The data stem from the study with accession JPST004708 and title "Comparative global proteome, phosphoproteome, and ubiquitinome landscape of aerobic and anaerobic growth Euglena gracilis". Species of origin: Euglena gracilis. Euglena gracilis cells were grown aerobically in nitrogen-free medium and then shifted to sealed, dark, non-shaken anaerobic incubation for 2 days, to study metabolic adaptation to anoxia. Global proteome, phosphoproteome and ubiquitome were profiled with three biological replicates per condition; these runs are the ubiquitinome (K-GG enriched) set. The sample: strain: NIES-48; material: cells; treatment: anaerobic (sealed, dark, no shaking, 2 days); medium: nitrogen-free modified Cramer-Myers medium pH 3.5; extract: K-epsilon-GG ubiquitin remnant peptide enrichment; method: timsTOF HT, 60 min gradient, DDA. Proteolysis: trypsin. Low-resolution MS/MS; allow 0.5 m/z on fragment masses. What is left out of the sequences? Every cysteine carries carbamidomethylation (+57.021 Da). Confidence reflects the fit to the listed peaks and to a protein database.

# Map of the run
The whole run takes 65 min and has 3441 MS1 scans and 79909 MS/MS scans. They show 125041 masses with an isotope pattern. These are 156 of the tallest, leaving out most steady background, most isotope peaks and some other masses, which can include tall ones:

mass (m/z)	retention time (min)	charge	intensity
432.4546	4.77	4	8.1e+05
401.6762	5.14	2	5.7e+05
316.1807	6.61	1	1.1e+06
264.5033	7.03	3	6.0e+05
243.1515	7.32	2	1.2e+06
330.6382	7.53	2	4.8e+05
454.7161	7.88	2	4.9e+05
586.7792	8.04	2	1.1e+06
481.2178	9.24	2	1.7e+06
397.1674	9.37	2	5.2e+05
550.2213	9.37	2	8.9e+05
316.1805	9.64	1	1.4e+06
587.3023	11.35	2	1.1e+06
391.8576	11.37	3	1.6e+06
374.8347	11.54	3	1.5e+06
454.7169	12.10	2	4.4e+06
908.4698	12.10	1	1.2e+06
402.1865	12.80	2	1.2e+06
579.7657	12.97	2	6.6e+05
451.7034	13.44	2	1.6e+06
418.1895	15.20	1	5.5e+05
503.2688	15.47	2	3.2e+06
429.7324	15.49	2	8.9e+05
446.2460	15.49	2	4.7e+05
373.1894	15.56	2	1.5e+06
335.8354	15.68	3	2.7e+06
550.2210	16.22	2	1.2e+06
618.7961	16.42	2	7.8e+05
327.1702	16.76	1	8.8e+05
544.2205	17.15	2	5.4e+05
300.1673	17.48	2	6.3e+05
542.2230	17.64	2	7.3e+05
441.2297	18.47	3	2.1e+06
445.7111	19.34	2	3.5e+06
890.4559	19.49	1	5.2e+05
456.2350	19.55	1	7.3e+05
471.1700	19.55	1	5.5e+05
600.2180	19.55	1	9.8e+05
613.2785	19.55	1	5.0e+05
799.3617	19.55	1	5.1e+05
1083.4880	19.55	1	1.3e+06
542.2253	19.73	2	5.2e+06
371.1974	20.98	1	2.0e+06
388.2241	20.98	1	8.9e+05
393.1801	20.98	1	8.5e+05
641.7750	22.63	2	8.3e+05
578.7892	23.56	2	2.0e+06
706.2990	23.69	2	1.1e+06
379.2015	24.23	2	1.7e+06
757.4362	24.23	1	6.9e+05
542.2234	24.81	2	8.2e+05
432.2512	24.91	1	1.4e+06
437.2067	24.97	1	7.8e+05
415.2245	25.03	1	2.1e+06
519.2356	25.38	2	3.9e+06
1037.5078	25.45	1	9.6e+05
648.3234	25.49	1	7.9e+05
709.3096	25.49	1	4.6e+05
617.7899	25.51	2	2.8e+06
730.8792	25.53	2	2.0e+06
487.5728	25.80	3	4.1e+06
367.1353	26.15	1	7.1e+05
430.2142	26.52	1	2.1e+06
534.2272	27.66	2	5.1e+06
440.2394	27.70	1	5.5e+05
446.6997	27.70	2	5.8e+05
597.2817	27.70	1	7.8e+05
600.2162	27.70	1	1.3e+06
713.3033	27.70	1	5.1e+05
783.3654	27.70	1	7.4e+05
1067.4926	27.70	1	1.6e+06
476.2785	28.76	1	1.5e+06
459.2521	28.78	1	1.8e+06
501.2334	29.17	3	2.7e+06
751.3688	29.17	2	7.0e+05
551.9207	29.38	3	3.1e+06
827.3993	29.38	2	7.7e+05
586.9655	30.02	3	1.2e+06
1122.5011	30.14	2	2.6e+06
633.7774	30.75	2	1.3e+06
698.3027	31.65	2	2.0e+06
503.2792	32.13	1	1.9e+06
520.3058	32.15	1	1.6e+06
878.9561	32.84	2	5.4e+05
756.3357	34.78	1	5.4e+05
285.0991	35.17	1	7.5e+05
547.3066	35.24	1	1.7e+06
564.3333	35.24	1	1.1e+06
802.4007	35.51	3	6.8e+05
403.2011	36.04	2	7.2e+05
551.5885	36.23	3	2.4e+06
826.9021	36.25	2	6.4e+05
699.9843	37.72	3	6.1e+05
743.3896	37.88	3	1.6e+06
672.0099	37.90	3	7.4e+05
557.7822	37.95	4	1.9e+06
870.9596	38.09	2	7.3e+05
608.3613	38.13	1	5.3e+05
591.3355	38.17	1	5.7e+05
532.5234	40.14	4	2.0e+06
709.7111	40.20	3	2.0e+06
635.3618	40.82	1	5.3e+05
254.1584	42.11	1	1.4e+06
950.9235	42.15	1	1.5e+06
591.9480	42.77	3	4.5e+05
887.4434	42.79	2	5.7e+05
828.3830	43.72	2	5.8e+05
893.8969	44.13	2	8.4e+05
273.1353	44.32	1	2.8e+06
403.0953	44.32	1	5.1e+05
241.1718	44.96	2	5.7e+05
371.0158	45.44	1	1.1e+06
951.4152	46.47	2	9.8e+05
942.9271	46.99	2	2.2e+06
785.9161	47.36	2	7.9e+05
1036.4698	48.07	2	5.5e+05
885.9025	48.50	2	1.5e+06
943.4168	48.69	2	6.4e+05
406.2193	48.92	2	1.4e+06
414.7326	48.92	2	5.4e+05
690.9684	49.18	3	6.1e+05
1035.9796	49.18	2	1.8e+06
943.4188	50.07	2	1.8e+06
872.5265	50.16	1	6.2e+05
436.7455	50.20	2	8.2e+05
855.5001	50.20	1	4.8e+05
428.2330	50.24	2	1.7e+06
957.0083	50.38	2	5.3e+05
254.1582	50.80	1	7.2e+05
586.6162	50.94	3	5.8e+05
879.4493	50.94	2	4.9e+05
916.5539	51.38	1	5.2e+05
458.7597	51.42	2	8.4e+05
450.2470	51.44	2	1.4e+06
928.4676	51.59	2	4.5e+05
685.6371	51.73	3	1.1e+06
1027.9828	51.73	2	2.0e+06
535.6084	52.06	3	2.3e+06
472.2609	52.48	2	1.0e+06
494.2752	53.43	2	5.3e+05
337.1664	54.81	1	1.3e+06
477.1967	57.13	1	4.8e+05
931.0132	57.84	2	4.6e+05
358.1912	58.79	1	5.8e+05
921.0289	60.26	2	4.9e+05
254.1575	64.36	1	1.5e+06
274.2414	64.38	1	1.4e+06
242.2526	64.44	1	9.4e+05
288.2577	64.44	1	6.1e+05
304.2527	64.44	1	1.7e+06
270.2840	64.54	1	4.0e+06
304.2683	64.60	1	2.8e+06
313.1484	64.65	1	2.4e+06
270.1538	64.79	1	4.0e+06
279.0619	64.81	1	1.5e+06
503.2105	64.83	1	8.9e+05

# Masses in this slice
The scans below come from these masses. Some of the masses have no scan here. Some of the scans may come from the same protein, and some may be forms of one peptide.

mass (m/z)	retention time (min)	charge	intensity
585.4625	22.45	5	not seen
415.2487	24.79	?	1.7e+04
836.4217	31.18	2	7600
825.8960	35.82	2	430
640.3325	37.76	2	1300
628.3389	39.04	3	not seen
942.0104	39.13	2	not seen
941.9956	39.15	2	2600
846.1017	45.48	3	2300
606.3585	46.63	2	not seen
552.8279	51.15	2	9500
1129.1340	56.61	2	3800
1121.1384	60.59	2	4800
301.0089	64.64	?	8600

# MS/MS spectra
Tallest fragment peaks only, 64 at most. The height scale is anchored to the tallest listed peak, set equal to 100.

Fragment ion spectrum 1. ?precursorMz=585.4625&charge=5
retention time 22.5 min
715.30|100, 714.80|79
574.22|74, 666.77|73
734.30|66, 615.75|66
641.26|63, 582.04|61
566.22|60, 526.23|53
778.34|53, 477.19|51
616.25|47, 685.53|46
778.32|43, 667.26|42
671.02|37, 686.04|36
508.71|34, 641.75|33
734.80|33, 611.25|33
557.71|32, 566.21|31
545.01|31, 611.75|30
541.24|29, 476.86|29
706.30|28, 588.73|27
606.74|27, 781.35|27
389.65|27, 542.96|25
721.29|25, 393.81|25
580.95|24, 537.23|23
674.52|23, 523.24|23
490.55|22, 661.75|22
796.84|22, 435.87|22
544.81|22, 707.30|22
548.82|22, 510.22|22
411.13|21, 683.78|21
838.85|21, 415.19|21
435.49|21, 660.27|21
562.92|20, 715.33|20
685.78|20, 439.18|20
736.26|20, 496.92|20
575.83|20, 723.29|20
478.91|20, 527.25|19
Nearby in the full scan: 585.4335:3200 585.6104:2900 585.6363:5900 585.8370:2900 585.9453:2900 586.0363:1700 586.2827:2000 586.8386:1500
Best candidate: not identified

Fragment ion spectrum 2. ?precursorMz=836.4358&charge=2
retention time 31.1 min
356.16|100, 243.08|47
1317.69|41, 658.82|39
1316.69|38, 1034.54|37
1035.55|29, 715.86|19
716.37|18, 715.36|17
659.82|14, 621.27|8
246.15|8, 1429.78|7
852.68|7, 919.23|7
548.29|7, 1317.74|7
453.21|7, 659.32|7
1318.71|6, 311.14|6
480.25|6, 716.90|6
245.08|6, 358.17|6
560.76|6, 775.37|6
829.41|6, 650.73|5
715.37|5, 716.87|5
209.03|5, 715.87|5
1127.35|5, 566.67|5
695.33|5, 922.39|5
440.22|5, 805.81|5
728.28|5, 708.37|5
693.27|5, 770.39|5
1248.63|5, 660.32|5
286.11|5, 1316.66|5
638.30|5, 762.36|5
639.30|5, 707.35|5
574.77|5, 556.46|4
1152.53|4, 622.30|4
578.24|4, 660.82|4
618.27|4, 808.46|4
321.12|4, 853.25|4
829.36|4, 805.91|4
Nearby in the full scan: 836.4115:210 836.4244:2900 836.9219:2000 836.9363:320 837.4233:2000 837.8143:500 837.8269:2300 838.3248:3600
Best candidate: NQLPANPENTIYAVK
Est. probability: 0.99
Protein: Heat shock 70 kDa protein (HSPA-5, A0AA51YE97, Euglena gracilis)
Peak assignments:
243.08 b2
246.15 y2
356.16 b3
453.21 b4
480.25 y4
574.77 y10++
621.27 b6-NH3
622.30 b6-NH3 isotope
638.30 b6
658.82 y12++
707.35 a7
715.86 y13++
808.46 y7
1034.54 y9
1035.55 y9 isotope
1316.69 y12
1429.78 y13

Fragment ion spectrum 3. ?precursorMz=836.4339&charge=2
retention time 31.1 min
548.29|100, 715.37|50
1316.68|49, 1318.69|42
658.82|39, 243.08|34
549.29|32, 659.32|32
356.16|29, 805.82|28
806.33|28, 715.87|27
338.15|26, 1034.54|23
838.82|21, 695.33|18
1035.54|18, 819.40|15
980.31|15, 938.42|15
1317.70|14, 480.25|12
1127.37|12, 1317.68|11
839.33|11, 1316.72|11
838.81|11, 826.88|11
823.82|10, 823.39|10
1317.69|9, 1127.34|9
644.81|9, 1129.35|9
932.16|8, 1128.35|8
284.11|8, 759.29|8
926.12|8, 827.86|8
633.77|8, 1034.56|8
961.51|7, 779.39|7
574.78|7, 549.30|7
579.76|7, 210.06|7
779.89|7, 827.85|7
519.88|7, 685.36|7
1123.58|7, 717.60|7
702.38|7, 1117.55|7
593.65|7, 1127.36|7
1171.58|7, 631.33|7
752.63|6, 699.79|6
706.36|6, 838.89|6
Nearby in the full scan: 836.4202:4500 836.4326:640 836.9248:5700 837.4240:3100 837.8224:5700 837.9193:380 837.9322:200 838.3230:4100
The same precursor as scan 2 and at about the same time. Shared peaks include that scan's b2, b3, y4, y9, y10++, y12, y12++ and y13++.
Best candidate: NQLPANPENTIYAVK
Est. probability: 0.99
Protein: Heat shock 70 kDa protein (HSPA-5, A0AA51YE97, Euglena gracilis)
Peak assignments:
243.08 b2
338.15 b3-H2O
356.16 b3
480.25 y4
574.78 y10++
658.82 y12++
706.36 y13-H2O++
715.37 y13++
779.39 y14++
961.51 b9-NH3
1034.54 y9
1316.68 y12

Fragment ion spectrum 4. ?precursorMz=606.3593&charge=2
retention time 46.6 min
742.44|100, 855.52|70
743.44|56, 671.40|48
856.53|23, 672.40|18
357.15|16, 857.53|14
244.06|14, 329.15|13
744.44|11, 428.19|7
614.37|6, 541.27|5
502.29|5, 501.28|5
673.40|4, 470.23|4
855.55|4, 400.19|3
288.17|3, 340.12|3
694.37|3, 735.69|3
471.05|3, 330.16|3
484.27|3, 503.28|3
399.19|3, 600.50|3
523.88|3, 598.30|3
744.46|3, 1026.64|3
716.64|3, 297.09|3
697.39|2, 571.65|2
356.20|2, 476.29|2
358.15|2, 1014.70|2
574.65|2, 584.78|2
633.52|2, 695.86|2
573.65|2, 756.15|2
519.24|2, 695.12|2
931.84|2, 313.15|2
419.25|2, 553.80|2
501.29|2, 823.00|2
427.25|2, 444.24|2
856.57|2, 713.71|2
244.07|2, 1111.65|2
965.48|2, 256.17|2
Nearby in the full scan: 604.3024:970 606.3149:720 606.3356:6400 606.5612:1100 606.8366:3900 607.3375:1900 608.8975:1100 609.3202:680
Best candidate: DAGLIAGLNVIR
Est. probability: 0.99
Protein: Heat shock 70 kDa protein (HSPA-5, A0AA51YE97, Euglena gracilis)
Peak assignments:
244.06 b3
288.17 y2
329.15 a4
357.15 b4
358.15 b4 isotope
470.23 b5
484.27 y4-NH3
501.28 y4
541.27 b6
598.30 b7
614.37 y5
671.40 y6
672.40 y6 isotope
742.44 y7
743.44 y7 isotope
855.52 y8

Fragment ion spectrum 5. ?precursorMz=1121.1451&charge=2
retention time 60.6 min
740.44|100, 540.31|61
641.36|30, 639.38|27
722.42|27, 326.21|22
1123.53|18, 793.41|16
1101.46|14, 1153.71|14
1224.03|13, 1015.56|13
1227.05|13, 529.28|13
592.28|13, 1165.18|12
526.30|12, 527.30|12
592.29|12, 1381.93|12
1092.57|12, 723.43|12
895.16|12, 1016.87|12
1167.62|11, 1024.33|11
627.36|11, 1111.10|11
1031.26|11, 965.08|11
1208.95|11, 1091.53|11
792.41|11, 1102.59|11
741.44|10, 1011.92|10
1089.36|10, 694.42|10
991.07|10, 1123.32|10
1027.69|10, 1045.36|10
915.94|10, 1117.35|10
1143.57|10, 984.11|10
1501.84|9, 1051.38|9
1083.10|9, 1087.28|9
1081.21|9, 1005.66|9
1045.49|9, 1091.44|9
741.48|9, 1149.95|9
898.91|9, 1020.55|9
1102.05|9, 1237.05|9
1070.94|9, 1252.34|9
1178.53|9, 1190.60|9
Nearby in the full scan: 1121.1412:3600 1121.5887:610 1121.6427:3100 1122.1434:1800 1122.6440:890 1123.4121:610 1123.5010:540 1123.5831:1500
Best candidate: VLLVDVTPLSLGIETVGGVMTK
Est. probability: 0.90
Protein: Heat shock 70 kDa protein (HSPA-5, A0AA51YE97, Euglena gracilis)
Peak assignments:
326.21 b3
540.31 b5
592.28 y6
639.38 b6
722.42 b7-H2O
723.43 b7-H2O isotope
740.44 b7
741.44 b7 isotope
792.41 y8
1091.53 y11
1501.84 y15

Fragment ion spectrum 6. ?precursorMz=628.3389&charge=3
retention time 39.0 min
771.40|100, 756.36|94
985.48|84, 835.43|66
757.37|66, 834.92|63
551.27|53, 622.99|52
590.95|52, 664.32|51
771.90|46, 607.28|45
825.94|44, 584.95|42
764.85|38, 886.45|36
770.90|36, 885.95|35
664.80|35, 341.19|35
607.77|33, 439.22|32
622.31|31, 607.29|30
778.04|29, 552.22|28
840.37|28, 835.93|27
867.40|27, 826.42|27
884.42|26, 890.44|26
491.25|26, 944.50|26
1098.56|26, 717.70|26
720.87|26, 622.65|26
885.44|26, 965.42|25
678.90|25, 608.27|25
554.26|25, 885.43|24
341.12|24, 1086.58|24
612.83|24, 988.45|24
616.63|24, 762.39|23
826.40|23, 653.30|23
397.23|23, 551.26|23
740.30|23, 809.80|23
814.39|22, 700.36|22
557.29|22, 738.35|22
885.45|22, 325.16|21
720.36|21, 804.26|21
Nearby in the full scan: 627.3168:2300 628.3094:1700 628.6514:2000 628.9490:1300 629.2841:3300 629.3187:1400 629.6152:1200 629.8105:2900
Best candidate: LTQTLLDLTQQCAHLK
Est. probability: 0.99
Protein: H/ACA ribonucleoprotein complex subunit 2 (Q4VG17, Euglena gracilis)
Peak assignments:
325.16 b3-H2O
397.23 y3
557.29 b5
590.95 y15+++
607.28 y10++
622.31 precursor-H2O+++
653.30 b6-NH3
664.32 y11++
720.87 y12++
738.35 y6-H2O
756.36 y6
771.40 y13++
835.43 y14++
867.40 y7-NH3
884.42 y7
885.95 y15++
985.48 y8
1098.56 y9

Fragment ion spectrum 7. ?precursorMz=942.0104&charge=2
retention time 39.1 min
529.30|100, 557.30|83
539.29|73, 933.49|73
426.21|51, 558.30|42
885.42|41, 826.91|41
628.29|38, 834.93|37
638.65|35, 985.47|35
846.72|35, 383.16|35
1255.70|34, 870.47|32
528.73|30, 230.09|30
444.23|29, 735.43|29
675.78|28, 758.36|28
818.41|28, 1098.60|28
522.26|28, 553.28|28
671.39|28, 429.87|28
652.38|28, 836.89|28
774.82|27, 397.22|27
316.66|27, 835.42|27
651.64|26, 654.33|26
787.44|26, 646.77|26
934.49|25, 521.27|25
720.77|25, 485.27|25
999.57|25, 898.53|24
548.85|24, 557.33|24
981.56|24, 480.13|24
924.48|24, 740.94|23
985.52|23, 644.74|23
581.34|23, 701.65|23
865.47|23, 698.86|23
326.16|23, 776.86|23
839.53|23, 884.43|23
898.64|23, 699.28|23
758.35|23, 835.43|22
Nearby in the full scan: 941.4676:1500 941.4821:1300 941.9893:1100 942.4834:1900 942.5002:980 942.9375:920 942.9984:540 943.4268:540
Same neutral mass as scan 6, in a different charge state and at about the same time. Recurring here: scan 6's b5, y3, y7, y8 and y9.
Best candidate: LTQTLLDLTQQCAHLK
Est. probability: 0.99
Protein: H/ACA ribonucleoprotein complex subunit 2 (Q4VG17, Euglena gracilis)
Peak assignments:
326.16 b3-NH3
397.22 y3
426.21 b4-H2O
444.23 b4
529.30 a5
539.29 b5-H2O
557.30 b5
628.29 y5
652.38 b6-H2O
834.93 y14++
884.43 y7
885.42 y15++
898.53 b8
981.56 b9-H2O
985.47 y8
999.57 b9
1098.60 y9
1255.70 b11

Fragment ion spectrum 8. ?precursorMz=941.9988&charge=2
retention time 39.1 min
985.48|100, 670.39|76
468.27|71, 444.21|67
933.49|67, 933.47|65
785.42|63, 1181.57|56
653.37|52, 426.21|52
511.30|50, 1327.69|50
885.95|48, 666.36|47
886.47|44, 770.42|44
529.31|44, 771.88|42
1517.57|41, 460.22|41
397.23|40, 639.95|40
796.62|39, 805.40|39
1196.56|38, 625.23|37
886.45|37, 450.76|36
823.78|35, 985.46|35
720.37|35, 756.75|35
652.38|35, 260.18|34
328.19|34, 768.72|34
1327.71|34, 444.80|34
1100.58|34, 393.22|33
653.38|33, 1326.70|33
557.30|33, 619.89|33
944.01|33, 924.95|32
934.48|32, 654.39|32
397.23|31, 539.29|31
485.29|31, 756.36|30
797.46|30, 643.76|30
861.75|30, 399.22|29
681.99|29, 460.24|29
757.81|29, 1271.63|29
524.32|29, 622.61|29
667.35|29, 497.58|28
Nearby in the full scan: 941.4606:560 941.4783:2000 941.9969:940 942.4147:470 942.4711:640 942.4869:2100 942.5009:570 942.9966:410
The same neutral mass as scan 6, in a different charge state and at about the same time. Recurring here: that scan's b5, y3, y6, y8 and y12++.
Best candidate: LTQTLLDLTQQCAHLK
Est. probability: 0.99
Protein: H/ACA ribonucleoprotein complex subunit 2 (Q4VG17, Euglena gracilis)
Peak assignments:
260.18 y2
397.23 y3
426.21 b4-H2O
444.21 b4
468.27 y4
539.29 b5-H2O
557.30 b5
652.38 b6-H2O
653.37 b6-NH3
670.39 b6
720.37 y12++
756.36 y6
785.42 b7
985.48 y8
1326.70 y11

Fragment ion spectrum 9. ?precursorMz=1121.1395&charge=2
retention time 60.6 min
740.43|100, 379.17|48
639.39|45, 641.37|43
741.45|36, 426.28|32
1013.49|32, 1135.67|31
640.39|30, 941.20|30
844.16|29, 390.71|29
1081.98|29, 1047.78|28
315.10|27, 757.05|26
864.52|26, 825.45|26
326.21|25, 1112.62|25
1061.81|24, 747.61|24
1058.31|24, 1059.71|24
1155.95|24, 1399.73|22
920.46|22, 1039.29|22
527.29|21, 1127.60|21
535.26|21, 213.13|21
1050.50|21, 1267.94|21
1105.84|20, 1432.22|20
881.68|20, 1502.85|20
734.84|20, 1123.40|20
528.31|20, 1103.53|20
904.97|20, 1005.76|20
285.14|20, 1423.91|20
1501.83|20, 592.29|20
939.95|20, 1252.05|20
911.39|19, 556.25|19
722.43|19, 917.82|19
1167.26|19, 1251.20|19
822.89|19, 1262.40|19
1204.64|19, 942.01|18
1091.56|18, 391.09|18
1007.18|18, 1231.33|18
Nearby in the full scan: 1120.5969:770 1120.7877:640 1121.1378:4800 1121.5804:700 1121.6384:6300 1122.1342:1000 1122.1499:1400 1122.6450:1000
The same precursor as scan 5 and at about the same time. The peaks in common include scan 5's b3, b6, b7, y6, y11 and y15.
Best candidate: VLLVDVTPLSLGIETVGGVMTK
Est. probability: 0.90
Protein: Heat shock 70 kDa protein (HSPA-5, A0AA51YE97, Euglena gracilis)
Peak assignments:
213.13 b2
326.21 b3
379.17 y3
535.26 y5
592.29 y6
639.39 b6
722.43 b7-H2O
740.43 b7
741.45 b7 isotope
1091.56 y11
1204.64 y12
1501.83 y15
1502.85 y15 isotope

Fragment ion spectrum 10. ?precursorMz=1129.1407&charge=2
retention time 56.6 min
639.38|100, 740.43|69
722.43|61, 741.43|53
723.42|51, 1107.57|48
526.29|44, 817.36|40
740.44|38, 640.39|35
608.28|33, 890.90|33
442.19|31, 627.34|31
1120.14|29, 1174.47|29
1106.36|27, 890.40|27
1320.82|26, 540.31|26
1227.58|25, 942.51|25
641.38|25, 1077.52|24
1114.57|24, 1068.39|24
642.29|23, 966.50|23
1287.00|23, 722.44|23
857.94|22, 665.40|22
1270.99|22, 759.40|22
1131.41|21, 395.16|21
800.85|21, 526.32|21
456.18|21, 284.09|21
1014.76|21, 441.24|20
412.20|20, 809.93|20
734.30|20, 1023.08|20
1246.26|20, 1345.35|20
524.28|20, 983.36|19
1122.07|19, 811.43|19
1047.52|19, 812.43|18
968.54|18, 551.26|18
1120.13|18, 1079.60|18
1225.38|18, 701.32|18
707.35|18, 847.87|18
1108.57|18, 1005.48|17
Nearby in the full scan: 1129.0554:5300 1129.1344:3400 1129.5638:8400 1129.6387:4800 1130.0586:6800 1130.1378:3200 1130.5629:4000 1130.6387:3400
Compared with scan 5, the neutral mass is about 15.99 Da heavier. The peaks in common include scan 5's b5, b6 and b7. Shifted by that mass: scan 5's y6 to 608.28, y11 to 1107.57.
Best candidate: VLLVDVTPLSLGIETVGGVM[+15.9949]TK
Est. probability: 0.99
Protein: Heat shock 70 kDa protein (HSPA-5, A0AA51YE97, Euglena gracilis)
Peak assignments:
395.16 y3
540.31 b5
551.26 y5
608.28 y6
639.38 b6
640.39 b6 isotope
707.35 y7
722.43 b7-H2O
740.43 b7
759.40 y15++
809.93 y16++
966.50 y19++
1023.08 y20++
1079.60 y21++
1107.57 y11
1108.57 y11 isotope
1120.14 precursor-H2O++
1320.82 b13

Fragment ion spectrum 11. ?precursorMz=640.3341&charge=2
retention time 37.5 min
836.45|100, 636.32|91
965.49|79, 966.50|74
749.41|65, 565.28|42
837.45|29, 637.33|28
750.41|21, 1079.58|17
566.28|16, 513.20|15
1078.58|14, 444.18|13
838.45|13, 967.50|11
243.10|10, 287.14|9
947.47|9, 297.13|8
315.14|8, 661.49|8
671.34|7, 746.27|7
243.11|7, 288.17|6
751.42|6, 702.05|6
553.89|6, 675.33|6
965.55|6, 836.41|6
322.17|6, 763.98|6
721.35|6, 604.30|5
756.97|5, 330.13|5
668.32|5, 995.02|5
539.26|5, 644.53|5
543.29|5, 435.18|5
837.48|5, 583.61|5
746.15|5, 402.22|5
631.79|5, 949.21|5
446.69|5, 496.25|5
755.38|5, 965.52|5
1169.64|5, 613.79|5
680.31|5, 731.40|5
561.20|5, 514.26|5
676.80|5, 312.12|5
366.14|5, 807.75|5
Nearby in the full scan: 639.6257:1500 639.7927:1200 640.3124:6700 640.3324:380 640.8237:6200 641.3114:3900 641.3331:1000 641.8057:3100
Best candidate: NSLESLAYNLR
Est. probability: 0.99
Protein: Heat shock 70 kDa protein (HSPA-5, A0AA51YE97, Euglena gracilis)
Peak assignments:
287.14 a3
288.17 y2
297.13 b3-H2O
315.14 b3
402.22 y3
444.18 b4
513.20 b5-H2O
565.28 y4
566.28 y4 isotope
636.32 y5
637.33 y5 isotope
731.40 y6-H2O
749.41 y6
750.41 y6 isotope
836.45 y7
837.45 y7 isotope
947.47 y8-H2O
965.49 y8
1078.58 y9

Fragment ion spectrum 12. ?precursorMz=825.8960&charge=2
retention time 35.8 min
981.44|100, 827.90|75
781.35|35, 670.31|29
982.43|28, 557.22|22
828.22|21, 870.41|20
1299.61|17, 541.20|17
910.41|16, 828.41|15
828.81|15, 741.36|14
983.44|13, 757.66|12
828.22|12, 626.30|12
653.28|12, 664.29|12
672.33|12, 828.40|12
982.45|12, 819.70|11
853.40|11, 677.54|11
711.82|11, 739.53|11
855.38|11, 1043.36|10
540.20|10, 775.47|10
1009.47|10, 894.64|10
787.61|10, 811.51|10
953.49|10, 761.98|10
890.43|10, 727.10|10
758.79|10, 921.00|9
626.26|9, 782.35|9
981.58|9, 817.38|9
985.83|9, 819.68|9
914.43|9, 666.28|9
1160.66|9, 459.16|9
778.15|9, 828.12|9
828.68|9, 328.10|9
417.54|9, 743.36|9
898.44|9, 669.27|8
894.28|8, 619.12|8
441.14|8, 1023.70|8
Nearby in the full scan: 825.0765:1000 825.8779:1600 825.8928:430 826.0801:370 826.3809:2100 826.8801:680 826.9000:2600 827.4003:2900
Best candidate: VEVDNIAEGVDFSEK
Est. probability: 0.90
Protein: Heat shock 70 kDa protein (HSPA-5, A0AA51YE97, Euglena gracilis)
Peak assignments:
328.10 b3
540.20 b5-NH3
557.22 b5
653.28 b6-NH3
670.31 b6
711.82 y13++
741.36 b7
781.35 y7
782.35 y7 isotope
853.40 b8-NH3
870.41 b8
910.41 y8
981.44 y9
1009.47 b10-NH3

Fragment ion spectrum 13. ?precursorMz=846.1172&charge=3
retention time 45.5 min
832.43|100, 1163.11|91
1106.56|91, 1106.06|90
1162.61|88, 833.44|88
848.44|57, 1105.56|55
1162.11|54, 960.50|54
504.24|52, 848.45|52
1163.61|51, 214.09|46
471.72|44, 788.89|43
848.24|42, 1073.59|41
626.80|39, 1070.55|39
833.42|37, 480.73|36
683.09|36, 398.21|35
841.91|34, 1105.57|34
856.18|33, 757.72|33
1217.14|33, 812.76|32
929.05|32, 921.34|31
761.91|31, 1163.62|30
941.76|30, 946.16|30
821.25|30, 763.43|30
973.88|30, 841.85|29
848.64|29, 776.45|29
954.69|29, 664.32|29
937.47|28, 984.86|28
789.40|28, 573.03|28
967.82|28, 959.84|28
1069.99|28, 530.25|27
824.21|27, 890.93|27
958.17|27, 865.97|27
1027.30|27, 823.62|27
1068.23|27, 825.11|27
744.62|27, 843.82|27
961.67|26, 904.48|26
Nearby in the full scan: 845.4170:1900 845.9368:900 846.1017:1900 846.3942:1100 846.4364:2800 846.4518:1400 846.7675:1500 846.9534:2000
Best candidate: NVIACAILHAQGSQLQSQIDTIR
Est. probability: 0.90
Protein: H/ACA ribonucleoprotein complex subunit 2 (Q4VG17, Euglena gracilis)
Peak assignments:
214.09 b2
398.21 b4
480.73 y8++
504.24 y4
530.25 a5
664.32 y12-H2O++
788.89 b15++
832.43 y7
833.42 y7 isotope
841.91 y15++
843.82 b16-H2O++
954.69 y17++
960.50 y8
961.67 y8 isotope
1070.55 y19++
1073.59 y9
1106.06 y20++
1162.11 y21++

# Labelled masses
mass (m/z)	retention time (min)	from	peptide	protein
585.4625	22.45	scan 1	no label	-
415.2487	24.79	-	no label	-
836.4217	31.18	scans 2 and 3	NQLPANPENTIYAVK	HSPA-5
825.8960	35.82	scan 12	VEVDNIAEGVDFSEK	HSPA-5
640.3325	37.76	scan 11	NSLESLAYNLR	HSPA-5
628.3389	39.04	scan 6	LTQTLLDLTQQCAHLK	H/ACA ribonucleoprotein complex subunit 2 (Q4VG17)
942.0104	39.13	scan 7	LTQTLLDLTQQCAHLK	H/ACA ribonucleoprotein complex subunit 2 (Q4VG17)
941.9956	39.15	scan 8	LTQTLLDLTQQCAHLK	H/ACA ribonucleoprotein complex subunit 2 (Q4VG17)
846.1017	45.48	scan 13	NVIACAILHAQGSQLQSQIDTIR	H/ACA ribonucleoprotein complex subunit 2 (Q4VG17)
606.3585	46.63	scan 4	DAGLIAGLNVIR	HSPA-5
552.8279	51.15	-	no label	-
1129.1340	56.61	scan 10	VLLVDVTPLSLGIETVGGVM[+15.9949]TK	HSPA-5
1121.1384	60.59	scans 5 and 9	VLLVDVTPLSLGIETVGGVMTK	HSPA-5
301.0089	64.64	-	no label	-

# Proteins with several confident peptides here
- Scans 2, 3, 4, 5, 9, 10, 11 and 12: 5 peptides of Heat shock 70 kDa protein (HSPA-5, A0AA51YE97, Euglena gracilis). These scans cover residues 81-95, 186-197, 306-320, 414-435 and 563-573 of its 653 residues.
- Scans 6, 7, 8 and 13: 2 peptides of H/ACA ribonucleoprotein complex subunit 2 (Q4VG17, Euglena gracilis). These scans cover residues 16-31 and 96-118 of its 126 residues.